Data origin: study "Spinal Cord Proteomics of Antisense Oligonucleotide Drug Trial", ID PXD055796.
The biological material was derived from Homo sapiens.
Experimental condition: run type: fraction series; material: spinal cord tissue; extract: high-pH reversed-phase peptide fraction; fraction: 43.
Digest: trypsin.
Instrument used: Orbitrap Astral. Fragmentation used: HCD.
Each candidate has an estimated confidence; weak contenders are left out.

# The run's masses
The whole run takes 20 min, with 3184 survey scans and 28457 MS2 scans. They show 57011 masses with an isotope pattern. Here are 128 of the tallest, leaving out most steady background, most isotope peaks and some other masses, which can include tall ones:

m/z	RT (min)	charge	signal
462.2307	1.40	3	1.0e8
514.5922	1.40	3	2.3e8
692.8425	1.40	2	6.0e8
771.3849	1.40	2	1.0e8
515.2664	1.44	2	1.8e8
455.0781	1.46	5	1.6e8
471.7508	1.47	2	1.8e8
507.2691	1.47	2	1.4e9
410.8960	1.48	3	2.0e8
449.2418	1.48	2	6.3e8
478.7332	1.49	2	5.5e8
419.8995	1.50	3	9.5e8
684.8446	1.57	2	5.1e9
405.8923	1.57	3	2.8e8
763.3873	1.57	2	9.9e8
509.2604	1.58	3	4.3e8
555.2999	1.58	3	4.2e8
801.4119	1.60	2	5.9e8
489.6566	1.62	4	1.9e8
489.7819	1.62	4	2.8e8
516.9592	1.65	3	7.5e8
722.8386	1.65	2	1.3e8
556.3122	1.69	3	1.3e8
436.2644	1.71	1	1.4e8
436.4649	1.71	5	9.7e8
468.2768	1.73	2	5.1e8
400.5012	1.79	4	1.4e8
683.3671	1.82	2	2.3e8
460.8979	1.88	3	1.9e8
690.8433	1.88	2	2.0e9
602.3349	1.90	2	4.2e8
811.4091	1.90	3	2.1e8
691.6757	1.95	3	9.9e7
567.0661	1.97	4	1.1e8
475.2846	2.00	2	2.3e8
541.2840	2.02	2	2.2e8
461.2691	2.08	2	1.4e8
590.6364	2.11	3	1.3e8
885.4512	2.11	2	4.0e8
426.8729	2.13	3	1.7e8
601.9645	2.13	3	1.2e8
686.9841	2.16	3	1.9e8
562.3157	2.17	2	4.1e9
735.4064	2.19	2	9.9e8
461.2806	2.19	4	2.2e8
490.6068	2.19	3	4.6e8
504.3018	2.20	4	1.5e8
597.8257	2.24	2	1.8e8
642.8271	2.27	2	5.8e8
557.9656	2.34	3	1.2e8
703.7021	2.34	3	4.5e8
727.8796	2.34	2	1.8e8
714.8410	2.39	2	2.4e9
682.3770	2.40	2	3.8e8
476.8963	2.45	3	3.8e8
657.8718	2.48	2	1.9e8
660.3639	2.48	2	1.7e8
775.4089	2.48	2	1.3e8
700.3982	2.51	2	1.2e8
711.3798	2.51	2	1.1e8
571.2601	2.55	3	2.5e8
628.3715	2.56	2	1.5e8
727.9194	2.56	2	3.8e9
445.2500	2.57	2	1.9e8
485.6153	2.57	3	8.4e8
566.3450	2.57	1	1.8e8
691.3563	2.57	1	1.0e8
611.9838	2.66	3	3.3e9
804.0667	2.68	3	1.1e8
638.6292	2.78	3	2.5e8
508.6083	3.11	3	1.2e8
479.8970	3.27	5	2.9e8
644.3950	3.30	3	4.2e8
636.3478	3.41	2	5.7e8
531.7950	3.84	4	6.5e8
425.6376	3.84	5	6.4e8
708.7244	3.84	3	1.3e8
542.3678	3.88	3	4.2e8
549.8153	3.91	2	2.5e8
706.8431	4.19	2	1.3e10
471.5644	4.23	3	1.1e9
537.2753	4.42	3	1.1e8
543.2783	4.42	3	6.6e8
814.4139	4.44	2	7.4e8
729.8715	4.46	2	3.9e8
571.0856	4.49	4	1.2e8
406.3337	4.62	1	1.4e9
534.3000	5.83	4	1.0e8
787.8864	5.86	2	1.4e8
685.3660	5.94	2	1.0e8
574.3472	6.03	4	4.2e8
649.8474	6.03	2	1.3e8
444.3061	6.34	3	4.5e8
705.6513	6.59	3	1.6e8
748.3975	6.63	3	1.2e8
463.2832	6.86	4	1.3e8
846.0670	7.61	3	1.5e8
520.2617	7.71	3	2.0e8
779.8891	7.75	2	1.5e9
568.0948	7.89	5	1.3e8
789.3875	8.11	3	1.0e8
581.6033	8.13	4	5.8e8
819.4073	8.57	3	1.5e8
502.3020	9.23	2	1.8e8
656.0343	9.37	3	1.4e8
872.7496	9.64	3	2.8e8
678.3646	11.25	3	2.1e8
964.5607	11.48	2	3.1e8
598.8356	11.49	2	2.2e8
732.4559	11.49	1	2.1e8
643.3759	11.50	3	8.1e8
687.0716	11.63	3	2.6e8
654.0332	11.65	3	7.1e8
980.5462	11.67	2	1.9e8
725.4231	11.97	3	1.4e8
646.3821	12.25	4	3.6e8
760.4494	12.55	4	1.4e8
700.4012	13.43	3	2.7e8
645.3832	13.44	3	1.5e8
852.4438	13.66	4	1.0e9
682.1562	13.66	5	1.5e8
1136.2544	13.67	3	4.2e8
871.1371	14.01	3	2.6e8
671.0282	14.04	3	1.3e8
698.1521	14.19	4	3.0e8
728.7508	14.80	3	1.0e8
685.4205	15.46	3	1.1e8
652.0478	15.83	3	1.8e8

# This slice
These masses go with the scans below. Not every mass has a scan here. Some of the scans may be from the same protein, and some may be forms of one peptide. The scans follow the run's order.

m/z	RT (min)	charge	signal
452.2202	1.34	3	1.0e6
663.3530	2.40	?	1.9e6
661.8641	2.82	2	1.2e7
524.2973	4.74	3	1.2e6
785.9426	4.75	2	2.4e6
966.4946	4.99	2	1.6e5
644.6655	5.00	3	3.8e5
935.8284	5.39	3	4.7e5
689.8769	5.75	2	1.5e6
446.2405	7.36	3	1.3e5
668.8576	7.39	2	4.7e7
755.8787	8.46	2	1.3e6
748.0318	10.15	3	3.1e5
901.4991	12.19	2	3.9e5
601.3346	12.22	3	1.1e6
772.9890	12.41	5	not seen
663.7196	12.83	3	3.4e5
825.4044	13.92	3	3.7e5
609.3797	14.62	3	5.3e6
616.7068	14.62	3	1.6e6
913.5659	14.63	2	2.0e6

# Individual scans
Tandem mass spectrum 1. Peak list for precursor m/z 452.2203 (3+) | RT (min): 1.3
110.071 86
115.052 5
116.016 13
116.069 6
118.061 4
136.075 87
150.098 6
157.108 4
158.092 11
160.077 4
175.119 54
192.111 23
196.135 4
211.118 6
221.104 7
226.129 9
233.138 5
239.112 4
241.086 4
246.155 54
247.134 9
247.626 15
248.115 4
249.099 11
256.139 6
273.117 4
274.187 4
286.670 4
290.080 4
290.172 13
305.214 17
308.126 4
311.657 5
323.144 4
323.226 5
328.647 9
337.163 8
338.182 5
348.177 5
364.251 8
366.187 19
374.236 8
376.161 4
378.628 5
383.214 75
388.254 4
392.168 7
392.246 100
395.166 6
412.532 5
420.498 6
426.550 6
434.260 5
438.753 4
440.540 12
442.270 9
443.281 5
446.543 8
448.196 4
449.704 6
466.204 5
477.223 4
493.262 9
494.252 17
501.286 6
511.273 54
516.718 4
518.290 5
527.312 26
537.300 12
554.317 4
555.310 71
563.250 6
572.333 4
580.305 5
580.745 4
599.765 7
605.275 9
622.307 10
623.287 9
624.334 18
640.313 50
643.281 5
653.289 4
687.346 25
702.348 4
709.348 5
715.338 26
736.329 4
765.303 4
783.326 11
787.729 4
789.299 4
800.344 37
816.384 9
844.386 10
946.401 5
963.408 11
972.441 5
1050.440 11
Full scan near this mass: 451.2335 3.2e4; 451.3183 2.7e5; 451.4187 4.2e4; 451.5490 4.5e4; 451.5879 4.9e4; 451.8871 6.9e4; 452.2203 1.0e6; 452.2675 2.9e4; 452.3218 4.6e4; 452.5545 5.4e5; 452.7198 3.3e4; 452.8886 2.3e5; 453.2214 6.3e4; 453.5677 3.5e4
Match: (tmtpro)-SYC(cam)EQHAR
Match probability: 99%
Marked peaks: y1 (175.12), y2 (246.16), y3 (383.21), y3++ (192.11), y4 (511.27), y4++ (256.14), y5 (640.31), y6 (800.34), y7 (963.41), b1 (392.25), b2 (555.31), b3 (715.34), b4 (844.39), b5 (972.44), y1-H2O (157.11), y1-NH3 (158.09), y3-NH3 (366.19), y4-H2O (493.26), y4-NH3++ (247.63), y5-H2O (622.31), y5-NH3 (623.29), y5-H2O++ (311.66), y6-NH3 (783.33), y6-NH3++ (392.17), b2-H2O (537.30), a1 (364.25), a2 (527.31), a3 (687.35), a4 (816.38), parent-NH3+++ (446.54), int C(cam)E (290.08), int QHA (337.16), int EQH (395.17), int EQHA (466.20), H immonium (110.07), Y immonium (136.08), cleaved tag (305.21)

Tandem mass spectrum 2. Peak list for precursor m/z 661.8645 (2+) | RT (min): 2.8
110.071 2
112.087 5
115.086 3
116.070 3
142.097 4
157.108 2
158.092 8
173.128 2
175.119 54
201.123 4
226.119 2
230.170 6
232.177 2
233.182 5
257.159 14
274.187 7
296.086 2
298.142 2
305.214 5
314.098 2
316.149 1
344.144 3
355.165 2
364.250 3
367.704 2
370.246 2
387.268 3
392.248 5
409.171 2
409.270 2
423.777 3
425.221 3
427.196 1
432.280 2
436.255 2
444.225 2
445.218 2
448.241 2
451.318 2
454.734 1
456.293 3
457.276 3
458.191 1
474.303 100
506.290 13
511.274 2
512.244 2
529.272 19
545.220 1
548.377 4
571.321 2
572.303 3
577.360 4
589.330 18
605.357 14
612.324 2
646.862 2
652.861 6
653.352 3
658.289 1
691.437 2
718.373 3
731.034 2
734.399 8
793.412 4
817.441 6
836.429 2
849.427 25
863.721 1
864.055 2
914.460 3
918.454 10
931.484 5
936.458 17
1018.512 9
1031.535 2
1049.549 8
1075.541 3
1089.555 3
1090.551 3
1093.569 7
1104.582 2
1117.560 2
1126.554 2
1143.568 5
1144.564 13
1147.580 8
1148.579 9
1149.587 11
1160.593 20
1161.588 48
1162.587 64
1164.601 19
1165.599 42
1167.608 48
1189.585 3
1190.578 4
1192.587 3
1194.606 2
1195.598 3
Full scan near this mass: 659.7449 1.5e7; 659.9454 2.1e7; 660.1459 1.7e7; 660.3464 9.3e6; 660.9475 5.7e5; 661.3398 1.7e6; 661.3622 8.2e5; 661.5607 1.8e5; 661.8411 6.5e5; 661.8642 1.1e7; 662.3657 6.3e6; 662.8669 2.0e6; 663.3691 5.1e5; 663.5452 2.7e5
Match: (tmtpro)-SNVEDSIVR
Match probability: 99%
Marked peaks: y1 (175.12), y2 (274.19), y3 (387.27), y4 (474.30), y5 (589.33), y6 (718.37), y7 (817.44), y8 (931.48), b1 (392.25), b2 (506.29), b3 (605.36), b4 (734.40), b5 (849.43), b6 (936.46), b7 (1049.55), y1-H2O (157.11), y1-NH3 (158.09), y2-NH3 (257.16), y3-NH3 (370.25), y4-H2O (456.29), y4-NH3 (457.28), y5-H2O (571.32), y5-NH3 (572.30), y8-NH3 (914.46), b6-H2O (918.45), b7-H2O (1031.54), a1 (364.25), a3 (577.36), parent-H2O++ (652.86), parent-NH3++ (653.35), int SI-CO (173.13), int SI (201.12), int DSI-H2O (298.14), int DSI (316.15), int VED (344.14), int NVED (458.19), R-NH3 immonium (112.09), cleaved tag (305.21)

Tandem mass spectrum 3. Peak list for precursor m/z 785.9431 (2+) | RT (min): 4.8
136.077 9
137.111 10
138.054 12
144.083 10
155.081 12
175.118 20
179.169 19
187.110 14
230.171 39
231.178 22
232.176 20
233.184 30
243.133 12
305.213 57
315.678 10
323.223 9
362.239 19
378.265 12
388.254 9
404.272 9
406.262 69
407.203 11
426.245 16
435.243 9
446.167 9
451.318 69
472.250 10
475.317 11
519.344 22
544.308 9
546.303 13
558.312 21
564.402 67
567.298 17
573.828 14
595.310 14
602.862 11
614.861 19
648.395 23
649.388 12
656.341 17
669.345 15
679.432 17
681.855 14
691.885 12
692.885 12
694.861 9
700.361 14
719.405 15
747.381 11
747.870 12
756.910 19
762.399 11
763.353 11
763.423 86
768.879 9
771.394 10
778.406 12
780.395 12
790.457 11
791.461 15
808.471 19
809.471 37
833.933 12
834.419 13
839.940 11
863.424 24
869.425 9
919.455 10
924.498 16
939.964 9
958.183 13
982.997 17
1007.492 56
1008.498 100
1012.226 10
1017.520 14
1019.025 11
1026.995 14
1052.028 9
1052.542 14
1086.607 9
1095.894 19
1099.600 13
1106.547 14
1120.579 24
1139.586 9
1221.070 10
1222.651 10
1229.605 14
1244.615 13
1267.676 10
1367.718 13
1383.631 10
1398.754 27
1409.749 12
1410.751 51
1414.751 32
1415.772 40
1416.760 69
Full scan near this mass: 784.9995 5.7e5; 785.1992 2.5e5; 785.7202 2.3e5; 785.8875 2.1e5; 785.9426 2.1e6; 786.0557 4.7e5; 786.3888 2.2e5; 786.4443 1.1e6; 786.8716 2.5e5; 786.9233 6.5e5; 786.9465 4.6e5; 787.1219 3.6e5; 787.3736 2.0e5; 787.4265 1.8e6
Match: (tmtpro)-TIEDEDLK(tmtpro)
Match probability: 99%
Marked peaks: y1 (451.32), y2 (564.40), y3 (679.43), y4 (808.47), y6 (1052.54), b1 (406.26), b2 (519.34), b3 (648.40), b4 (763.42), b6 (1007.49), b7 (1120.58), y4-H2O (790.46), y4-NH3 (791.46), a1 (378.27), cleaved tag (305.21)

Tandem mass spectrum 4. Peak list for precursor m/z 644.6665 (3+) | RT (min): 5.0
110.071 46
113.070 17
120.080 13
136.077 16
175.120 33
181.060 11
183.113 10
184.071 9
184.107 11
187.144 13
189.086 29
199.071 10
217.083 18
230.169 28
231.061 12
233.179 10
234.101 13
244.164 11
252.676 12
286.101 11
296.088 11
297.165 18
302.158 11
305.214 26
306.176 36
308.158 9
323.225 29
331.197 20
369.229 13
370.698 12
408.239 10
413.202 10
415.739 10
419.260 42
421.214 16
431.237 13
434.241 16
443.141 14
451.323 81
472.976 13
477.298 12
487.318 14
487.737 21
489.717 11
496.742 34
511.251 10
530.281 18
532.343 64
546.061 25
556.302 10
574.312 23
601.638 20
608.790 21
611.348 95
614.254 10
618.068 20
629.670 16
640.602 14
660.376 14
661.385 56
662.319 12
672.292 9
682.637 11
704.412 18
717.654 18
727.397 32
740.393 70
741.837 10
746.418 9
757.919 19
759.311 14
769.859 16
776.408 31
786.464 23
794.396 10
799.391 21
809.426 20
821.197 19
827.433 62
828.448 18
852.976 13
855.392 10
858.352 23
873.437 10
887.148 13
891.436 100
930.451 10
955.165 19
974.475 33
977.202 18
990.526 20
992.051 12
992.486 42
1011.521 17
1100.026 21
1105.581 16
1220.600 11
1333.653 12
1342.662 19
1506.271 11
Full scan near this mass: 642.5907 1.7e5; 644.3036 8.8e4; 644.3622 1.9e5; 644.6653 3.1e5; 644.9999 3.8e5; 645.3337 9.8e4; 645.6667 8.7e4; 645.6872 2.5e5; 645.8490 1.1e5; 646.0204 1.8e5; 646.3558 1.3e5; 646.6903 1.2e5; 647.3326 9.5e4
Match: (tmtpro)-NLEDDTLSEC(cam)K(tmtpro)
Match probability: 99%
Marked peaks: y1 (451.32), y2 (611.35), y2++ (306.18), y3 (740.39), y3++ (370.70), y4 (827.43), b1 (419.26), b2 (532.34), b3 (661.39), b4 (776.41), b5 (891.44), b6 (992.49), b7 (1105.58), y4-H2O (809.43), b5-H2O (873.44), b6-H2O (974.48), cleaved tag (305.21)

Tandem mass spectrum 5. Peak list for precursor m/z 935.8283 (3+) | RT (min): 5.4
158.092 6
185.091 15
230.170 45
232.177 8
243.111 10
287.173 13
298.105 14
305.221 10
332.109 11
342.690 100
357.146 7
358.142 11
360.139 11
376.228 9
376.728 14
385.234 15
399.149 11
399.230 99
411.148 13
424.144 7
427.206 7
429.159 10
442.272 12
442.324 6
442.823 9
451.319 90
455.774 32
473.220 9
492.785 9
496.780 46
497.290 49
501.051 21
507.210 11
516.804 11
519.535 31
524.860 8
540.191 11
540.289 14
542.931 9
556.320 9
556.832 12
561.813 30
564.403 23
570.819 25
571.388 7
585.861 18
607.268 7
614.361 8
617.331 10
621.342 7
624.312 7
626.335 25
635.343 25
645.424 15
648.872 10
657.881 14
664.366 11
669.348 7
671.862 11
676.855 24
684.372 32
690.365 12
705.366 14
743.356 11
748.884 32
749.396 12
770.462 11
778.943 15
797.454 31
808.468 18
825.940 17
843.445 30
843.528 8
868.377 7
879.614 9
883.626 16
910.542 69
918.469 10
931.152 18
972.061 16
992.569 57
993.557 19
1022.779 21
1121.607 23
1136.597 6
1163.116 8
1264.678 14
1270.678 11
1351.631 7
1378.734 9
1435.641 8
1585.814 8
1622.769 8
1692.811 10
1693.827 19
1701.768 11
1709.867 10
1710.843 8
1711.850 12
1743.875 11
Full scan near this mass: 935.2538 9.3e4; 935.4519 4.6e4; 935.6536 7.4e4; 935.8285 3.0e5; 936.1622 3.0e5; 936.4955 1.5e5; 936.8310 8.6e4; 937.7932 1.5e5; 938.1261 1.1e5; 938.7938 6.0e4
Match: (tmtpro)-HNQIITEETGSAVEPSDEIK(tmtpro)
Match probability: 99%
Marked peaks: y1 (451.32), y2 (564.40), y4 (808.47), y6 (992.57), y6++ (496.78), y7 (1121.61), y10 (1378.73), b1 (442.27), b2 (556.32), b3 (684.37), b3++ (342.69), b4 (797.45), b4++ (399.23), b5 (910.54), b5++ (455.77), b7++ (570.82), b8++ (635.34), b12 (1585.81), b6-H2O++ (497.29), b7-H2O++ (561.81), b8-H2O++ (626.34), b9-H2O++ (676.86), b10-H2O++ (705.37), b11-H2O++ (748.88), int PS (185.09), int SDE (332.11), int TEE (360.14), int EPSD (429.16), int ITEE (473.22)

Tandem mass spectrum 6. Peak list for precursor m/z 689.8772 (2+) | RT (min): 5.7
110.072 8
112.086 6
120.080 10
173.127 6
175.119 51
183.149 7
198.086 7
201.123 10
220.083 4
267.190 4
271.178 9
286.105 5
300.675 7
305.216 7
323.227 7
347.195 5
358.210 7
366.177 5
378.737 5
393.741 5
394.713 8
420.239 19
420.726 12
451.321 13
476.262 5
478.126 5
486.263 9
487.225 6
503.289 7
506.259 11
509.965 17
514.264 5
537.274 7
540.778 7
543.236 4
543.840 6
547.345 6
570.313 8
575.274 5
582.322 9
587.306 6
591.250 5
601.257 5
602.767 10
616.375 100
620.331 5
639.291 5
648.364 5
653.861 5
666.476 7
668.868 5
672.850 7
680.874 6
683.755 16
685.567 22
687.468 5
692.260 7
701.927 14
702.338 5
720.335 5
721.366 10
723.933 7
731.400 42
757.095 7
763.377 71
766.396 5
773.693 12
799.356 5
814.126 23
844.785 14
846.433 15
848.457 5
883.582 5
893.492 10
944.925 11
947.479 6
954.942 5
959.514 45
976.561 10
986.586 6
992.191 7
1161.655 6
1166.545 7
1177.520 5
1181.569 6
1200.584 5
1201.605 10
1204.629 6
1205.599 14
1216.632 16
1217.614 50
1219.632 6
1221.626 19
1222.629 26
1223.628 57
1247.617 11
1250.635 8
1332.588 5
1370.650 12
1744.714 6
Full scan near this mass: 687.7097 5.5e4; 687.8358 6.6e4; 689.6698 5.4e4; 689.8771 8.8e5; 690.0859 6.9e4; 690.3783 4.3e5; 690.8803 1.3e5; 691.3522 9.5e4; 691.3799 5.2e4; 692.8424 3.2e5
Match: (tmtpro)-DIDDLQSIR
Match probability: 99%
Marked peaks: y1 (175.12), y4 (503.29), y5 (616.38), y6 (731.40), y7 (846.43), y8 (959.51), b1 (420.24), b4 (763.38), b8 (1204.63), y2-NH3 (271.18), y3-NH3 (358.21), y4-NH3 (486.26), parent-H2O++ (680.87), R-NH3 immonium (112.09), cleaved tag (305.22)

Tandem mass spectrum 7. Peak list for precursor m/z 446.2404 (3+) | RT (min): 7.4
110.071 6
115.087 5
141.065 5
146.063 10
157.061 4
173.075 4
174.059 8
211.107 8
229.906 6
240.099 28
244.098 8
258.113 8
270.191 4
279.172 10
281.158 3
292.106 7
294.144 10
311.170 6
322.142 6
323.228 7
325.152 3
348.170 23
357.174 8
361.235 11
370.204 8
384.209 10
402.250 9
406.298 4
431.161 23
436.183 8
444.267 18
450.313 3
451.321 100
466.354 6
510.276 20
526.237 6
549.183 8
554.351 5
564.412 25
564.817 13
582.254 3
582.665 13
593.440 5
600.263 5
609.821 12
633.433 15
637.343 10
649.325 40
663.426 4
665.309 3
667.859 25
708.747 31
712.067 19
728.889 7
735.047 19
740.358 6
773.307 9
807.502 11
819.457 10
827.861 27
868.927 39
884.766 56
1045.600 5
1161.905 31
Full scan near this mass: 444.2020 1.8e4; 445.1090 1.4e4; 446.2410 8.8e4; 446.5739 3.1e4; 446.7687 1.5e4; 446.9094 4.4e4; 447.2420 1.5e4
Match: (ac)-MEQVNELK(tmtpro)
Match probability: 95%
Marked peaks: y1 (451.32), y2 (564.41), y4 (807.50), b1 (174.06), b3 (431.16), b6 (773.31), a1 (146.06)

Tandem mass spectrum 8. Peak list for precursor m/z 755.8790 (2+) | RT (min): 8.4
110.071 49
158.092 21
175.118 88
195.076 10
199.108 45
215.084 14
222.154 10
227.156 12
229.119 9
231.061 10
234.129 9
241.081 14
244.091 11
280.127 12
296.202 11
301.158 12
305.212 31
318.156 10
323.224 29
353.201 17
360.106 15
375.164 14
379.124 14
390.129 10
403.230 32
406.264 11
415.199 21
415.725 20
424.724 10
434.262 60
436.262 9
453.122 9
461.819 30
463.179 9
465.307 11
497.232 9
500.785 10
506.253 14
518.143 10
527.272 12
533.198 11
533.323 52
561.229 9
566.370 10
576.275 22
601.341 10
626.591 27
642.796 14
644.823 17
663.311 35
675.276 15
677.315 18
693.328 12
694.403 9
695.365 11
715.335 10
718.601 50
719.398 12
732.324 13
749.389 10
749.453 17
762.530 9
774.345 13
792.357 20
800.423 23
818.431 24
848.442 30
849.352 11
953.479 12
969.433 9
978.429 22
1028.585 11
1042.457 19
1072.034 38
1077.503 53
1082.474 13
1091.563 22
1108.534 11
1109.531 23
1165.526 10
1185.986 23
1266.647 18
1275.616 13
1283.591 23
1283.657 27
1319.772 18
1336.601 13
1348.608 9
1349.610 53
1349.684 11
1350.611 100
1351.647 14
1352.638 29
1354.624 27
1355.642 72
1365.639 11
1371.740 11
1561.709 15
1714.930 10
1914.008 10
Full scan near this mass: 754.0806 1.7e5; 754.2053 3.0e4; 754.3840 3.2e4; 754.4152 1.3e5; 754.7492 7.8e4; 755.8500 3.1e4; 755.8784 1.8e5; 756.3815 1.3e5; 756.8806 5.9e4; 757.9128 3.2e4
Match: (tmtpro)-EVWEMELDR
Match probability: 99%
Marked peaks: y1 (175.12), y3 (403.23), y5 (663.31), y6 (792.36), y7 (978.43), y8 (1077.50), b1 (434.26), b2 (533.32), b3 (719.40), b4 (848.44), b6 (1108.53), y1-NH3 (158.09), y6-H2O (774.35), a1 (406.26), int EME (390.13), int VWE (415.20), cleaved tag (305.21)

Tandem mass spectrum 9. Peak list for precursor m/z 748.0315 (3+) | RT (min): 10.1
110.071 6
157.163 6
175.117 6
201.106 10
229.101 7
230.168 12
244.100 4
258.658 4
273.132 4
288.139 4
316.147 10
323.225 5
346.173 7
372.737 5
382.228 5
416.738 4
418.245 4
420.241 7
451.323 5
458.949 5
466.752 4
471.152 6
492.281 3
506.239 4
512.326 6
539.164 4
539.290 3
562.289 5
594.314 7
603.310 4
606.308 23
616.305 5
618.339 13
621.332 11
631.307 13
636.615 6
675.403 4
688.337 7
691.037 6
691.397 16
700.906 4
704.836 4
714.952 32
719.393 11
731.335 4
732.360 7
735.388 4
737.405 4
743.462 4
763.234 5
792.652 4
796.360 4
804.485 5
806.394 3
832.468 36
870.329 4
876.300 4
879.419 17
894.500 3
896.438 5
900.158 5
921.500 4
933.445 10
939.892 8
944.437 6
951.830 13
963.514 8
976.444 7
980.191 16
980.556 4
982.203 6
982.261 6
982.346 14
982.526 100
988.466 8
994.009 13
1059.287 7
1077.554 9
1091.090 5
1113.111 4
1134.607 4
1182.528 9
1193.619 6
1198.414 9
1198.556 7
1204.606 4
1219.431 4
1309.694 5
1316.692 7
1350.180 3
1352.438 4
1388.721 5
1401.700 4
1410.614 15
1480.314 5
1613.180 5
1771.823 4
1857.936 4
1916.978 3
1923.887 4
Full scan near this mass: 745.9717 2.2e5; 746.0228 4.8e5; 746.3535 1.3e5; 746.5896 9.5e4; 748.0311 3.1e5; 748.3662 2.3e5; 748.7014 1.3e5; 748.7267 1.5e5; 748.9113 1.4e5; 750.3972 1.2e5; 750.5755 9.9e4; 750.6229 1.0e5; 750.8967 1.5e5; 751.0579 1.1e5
Match: (tmtpro)-N(deam)GEIIPMSSEFTPETER
Match probability: 99%
Marked peaks: y1 (175.12), y5 (631.31), y6 (732.36), y7 (879.42), y10 (1182.53), y12 (1410.61), b1 (420.24), b3 (606.31), b4 (719.39), b5 (832.47), a4 (691.40)

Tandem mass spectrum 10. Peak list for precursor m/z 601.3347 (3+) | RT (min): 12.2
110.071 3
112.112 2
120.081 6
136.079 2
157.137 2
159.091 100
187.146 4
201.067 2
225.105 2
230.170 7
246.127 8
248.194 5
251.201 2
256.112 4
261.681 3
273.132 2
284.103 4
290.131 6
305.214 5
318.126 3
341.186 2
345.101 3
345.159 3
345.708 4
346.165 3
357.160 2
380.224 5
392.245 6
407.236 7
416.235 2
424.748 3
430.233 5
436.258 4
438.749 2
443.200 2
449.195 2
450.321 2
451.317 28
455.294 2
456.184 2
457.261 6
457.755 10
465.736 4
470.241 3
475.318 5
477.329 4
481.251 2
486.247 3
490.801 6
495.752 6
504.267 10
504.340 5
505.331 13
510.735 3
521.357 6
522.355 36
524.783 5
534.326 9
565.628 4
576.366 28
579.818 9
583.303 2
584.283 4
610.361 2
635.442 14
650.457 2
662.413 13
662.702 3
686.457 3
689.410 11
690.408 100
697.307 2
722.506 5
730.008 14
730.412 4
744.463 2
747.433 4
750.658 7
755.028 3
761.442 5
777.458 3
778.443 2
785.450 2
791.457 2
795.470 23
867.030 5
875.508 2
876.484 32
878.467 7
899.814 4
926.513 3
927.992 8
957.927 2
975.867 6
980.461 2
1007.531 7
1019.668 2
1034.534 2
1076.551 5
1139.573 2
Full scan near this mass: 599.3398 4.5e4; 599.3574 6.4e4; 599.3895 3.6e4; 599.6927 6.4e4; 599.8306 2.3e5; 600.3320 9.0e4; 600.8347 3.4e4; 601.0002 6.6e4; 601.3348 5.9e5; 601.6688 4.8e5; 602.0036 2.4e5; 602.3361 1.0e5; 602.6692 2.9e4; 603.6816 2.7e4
Match: (tmtpro)-SLANWMC(cam)LAK(tmtpro)
Match probability: 99%
Marked peaks: y1 (451.32), y2 (522.36), y2++ (261.68), y3 (635.44), y4 (795.47), y5 (926.51), b1 (392.25), b2 (505.33), b3 (576.37), b4 (690.41), b5 (876.48), b6 (1007.53), y4-H2O (777.46), y4-NH3 (778.44), a2 (477.33), a4 (662.41), int WM-CO (290.13), int WM (318.13), int C(cam)LA (345.16), W immonium (159.09), cleaved tag (305.21)

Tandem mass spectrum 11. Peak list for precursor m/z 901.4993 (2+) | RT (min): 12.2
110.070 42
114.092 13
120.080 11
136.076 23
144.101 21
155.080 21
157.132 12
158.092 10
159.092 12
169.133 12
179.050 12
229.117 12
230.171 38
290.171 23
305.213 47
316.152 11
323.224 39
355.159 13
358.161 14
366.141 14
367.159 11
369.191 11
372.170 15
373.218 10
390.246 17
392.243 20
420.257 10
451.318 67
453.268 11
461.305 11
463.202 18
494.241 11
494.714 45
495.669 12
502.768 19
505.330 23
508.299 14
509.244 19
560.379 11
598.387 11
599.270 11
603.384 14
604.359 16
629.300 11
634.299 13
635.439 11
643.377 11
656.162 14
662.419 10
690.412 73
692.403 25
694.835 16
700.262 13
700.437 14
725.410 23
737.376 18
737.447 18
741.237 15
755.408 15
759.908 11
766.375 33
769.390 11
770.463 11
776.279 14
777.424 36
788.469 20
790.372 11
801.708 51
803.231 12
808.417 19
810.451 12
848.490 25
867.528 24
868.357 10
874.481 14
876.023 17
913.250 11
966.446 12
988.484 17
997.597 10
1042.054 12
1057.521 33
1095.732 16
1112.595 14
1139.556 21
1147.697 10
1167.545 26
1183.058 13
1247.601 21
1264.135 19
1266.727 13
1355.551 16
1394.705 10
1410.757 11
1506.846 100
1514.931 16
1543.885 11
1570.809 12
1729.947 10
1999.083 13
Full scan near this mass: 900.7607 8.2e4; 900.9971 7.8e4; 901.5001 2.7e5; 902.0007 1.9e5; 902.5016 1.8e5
Match: (tmtpro)-SLANWMC(cam)LAK(tmtpro)
Match probability: 35%
Marked peaks: y1 (451.32), y3 (635.44), y6 (1112.60), y9 (1410.76), b1 (392.24), b2 (505.33), b4 (690.41), b7 (1167.55), a7 (1139.56), W immonium (159.09), cleaved tag (305.21)

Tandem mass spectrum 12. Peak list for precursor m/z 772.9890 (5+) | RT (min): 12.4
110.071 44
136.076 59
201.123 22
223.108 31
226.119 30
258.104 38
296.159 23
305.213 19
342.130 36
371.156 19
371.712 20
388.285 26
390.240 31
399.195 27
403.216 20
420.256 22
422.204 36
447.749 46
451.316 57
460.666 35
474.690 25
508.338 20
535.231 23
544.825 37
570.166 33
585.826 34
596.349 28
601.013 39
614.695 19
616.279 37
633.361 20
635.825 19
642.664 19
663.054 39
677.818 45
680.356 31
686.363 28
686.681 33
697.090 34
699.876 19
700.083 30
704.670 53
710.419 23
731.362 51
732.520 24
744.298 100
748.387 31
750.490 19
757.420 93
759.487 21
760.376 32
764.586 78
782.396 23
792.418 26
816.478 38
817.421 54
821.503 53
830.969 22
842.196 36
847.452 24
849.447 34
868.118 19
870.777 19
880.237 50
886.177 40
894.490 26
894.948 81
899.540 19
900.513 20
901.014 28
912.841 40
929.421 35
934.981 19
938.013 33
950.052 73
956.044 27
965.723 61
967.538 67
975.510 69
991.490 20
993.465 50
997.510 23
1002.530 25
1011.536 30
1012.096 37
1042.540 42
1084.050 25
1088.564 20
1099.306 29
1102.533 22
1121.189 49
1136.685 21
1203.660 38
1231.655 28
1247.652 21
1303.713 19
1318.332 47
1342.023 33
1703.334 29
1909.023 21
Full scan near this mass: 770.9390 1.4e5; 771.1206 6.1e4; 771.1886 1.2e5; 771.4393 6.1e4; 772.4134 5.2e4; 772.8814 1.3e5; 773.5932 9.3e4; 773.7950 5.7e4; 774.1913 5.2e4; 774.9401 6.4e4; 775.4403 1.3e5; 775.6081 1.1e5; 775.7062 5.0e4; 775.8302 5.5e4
Match: (tmtpro)-NDVDVQIDQESYLPEDIAGGVEIYN(deam)GDRK(tmtpro)
Match probability: 80%
Marked peaks: y1 (451.32), y4++ (390.24), y5 (894.49), y5++ (447.75), y7++ (585.83), y9++ (699.88), y12++ (792.42), b3 (633.36), b4 (748.39), b5 (847.45), b6 (975.51), b4-NH3 (731.36), Y immonium (136.08), cleaved tag (305.21)

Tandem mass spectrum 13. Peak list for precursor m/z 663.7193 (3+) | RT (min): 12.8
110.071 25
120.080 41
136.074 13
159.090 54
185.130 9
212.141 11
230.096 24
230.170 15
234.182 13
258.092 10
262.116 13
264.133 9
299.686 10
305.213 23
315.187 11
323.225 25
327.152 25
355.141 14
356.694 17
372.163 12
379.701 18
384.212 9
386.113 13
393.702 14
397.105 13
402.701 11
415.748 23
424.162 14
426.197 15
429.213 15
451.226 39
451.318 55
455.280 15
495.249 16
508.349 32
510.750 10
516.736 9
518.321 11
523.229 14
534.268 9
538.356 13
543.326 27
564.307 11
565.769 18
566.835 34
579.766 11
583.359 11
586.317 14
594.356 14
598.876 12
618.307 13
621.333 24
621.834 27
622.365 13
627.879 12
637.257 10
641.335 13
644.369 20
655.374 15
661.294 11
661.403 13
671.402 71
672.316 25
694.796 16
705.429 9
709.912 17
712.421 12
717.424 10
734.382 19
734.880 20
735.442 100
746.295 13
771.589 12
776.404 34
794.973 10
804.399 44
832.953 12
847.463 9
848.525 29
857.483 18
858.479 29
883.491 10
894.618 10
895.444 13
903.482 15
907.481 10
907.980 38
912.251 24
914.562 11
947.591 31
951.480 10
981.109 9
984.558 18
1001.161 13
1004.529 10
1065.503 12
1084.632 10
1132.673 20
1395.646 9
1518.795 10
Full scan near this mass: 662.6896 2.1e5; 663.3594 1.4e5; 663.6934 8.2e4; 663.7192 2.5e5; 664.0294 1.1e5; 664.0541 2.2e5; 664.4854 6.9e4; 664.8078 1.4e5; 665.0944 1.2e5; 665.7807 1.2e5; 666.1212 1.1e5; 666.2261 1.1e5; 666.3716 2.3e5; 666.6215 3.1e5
Match: (tmtpro)-M(ox)GLIIVNAWYGK(tmtpro)
Match probability: 99%
Marked peaks: y1 (451.32), y2 (508.35), y3 (671.40), y4 (857.48), b3 (622.37), b4 (735.44), b5 (848.53), b6 (947.59), b8 (1132.67), b4-H2O (717.42), a3 (594.36), Y immonium (136.07), W immonium (159.09), cleaved tag (305.21)

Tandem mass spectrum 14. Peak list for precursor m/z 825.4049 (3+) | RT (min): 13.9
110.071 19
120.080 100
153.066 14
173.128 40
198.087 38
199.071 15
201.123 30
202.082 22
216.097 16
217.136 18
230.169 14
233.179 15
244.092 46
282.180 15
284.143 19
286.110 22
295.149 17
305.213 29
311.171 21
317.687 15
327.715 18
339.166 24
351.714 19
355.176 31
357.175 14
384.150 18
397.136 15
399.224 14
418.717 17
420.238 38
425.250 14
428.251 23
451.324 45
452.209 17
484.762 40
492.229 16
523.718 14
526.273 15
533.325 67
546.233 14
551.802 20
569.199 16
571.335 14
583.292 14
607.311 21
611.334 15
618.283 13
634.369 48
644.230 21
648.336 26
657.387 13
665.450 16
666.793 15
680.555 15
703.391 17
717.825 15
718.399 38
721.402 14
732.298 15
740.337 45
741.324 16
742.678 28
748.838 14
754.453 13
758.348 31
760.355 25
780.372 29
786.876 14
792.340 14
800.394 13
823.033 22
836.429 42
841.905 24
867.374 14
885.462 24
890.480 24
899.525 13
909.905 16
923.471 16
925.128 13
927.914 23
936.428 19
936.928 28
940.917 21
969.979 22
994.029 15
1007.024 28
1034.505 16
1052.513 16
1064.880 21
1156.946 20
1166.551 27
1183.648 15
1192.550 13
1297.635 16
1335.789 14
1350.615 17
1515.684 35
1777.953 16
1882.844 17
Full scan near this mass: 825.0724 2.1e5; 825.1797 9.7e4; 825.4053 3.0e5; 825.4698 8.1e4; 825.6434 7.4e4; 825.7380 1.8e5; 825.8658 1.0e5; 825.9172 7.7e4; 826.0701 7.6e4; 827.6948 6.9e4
Match: (tmtpro)-DITSDSENSNFRN(deam)EIQSLV isolated at M+1
Match probability: 45%
Other possibilities: (tmtpro)-DITSDSENSN(deam)FRNEIQSLV isolated at M+1, 15%
Marked peaks (top candidate): b1 (420.24), b2 (533.33), b3 (634.37), b4 (721.40), b5 (836.43), b6 (923.47), b7 (1052.51), b8 (1166.55), y4-H2O (428.25), b4-H2O (703.39), b7-H2O (1034.51), b10-NH3 (1350.62), F immonium (120.08), cleaved tag (305.21)

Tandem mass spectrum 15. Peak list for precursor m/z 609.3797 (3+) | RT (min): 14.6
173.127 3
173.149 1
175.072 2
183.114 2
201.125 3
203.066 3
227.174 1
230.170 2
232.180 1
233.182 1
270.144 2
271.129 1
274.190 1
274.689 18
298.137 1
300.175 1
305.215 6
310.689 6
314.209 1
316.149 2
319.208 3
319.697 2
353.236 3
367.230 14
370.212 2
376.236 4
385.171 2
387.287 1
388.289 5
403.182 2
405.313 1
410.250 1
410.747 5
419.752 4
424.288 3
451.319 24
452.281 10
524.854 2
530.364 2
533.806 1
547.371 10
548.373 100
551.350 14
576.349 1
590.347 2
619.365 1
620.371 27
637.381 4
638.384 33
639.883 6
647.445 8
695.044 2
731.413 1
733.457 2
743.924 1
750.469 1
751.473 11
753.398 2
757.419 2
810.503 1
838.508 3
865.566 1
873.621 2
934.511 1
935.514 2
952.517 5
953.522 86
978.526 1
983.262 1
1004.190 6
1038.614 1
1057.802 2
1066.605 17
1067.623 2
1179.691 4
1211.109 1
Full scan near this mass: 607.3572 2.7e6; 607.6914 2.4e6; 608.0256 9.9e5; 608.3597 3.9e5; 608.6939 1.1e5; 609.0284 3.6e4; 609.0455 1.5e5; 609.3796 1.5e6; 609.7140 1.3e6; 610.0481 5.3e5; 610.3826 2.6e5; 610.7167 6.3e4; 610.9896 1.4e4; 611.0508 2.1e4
Match: (tmtpro)-FVSISDLLVPK(tmtpro)
Match probability: 99%
Marked peaks: y1 (451.32), y2 (548.37), y2++ (274.69), y3 (647.45), y5 (873.62), b1 (452.28), b2 (551.35), b3 (638.38), b4 (751.47), b5 (838.51), b6 (953.52), b7 (1066.61), b8 (1179.69), y2-H2O (530.36), b3-H2O (620.37), b4-H2O (733.46), b6-H2O (935.51), a1 (424.29), a5 (810.50), a7 (1038.61), int SD-CO (175.07), int SD (203.07), int LL (227.17), int ISD-H2O (298.14), int ISD (316.15), int SISD (403.18), cleaved tag (305.22)

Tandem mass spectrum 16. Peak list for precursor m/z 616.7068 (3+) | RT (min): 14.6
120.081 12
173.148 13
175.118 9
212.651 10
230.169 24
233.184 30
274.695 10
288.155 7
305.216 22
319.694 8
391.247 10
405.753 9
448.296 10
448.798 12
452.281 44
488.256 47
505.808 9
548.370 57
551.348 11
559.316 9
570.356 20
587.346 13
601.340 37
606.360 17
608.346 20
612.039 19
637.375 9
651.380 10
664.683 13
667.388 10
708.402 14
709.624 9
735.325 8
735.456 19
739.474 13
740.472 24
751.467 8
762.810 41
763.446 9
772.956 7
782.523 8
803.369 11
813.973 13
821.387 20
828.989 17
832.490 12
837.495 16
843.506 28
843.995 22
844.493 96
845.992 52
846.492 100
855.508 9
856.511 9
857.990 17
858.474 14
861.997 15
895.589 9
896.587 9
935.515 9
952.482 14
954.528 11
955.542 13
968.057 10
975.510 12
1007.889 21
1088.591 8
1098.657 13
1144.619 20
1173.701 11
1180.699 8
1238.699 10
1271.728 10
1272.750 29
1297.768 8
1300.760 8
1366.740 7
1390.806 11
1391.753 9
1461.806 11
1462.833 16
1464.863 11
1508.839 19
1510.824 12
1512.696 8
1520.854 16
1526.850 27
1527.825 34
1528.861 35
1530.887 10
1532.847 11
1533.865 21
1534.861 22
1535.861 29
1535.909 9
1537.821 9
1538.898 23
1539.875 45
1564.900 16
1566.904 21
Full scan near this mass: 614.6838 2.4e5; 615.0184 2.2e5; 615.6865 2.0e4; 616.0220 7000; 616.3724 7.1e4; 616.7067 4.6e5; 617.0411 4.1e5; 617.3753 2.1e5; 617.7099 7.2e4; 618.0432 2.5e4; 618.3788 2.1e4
Match: (tmtpro)-FVSISDLLVPK(tmtpro), carrying a sodium ion in place of a proton (+21.982 Da) at an undetermined site
Match probability: 40%
Marked peaks: y2 (548.37), y2++ (274.70), y6++ (505.81), y9 (1297.77), b1 (452.28), b2 (551.35), b4 (751.47), b6 (975.51), b7 (1088.59), b9 (1300.76), a9 (1272.75), F immonium (120.08), cleaved tag (305.22)

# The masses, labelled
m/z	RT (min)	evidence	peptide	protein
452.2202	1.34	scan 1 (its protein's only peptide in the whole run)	(tmtpro)-SYC(cam)EQHAR	GNG7 (rests on one peptide)
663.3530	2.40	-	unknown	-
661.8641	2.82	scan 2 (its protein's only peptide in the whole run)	(tmtpro)-SNVEDSIVR	CUL5 (rests on one peptide)
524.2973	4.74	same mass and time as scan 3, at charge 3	(tmtpro)-TIEDEDLK(tmtpro)	PPM1H
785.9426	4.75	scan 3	(tmtpro)-TIEDEDLK(tmtpro)	PPM1H
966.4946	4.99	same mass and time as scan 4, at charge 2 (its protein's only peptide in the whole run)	(tmtpro)-NLEDDTLSEC(cam)K(tmtpro)	ZNF638 (rests on one peptide)
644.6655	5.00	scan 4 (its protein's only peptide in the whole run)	(tmtpro)-NLEDDTLSEC(cam)K(tmtpro)	ZNF638 (rests on one peptide)
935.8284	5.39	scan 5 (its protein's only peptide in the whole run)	(tmtpro)-HNQIITEETGSAVEPSDEIK(tmtpro)	DENND4C (rests on one peptide)
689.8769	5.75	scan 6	(tmtpro)-DIDDLQSIR	CBR1 (or a close relative)
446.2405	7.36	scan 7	(ac)-MEQVNELK(tmtpro)	STIP1
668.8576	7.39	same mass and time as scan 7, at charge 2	(ac)-MEQVNELK(tmtpro)	STIP1
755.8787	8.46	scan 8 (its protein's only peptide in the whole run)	(tmtpro)-EVWEMELDR	RNF214 (rests on one peptide)
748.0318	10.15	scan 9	(tmtpro)-N(deam)GEIIPMSSEFTPETER	PPM1H
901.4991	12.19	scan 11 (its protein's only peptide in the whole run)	(tmtpro)-SLANWMC(cam)LAK(tmtpro) (only a guess)	LYZ, if the peptide is right (rests on one peptide)
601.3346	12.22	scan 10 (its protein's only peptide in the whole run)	(tmtpro)-SLANWMC(cam)LAK(tmtpro)	LYZ (rests on one peptide)
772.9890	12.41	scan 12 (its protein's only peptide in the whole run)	(tmtpro)-NDVDVQIDQESYLPEDIAGGVEIYN(deam)GDRK(tmtpro) (uncertain)	ATP6V1E1, if the peptide is right (rests on one peptide)
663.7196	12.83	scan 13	(tmtpro)-M(ox)GLIIVNAWYGK(tmtpro)	DNAJC11
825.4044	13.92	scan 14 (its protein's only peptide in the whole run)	(tmtpro)-DITSDSENSNFRN(deam)EIQSLV isolated at M+1 (only a guess)	FAS, if the peptide is right (rests on one peptide)
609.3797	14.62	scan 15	(tmtpro)-FVSISDLLVPK(tmtpro)	GDI2
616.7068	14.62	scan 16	(tmtpro)-FVSISDLLVPK(tmtpro) with a sodium ion in place of a proton (+21.982 Da); the site is not settled (only a guess)	GDI2, if the peptide is right
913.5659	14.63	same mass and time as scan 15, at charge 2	(tmtpro)-FVSISDLLVPK(tmtpro)	GDI2

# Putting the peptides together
- Scans 3 and 9: 2 peptides of Protein phosphatase 1H (PPM1H, Q9ULR3). These scans cover residues 296-312 and 362-369 of its 514 residues.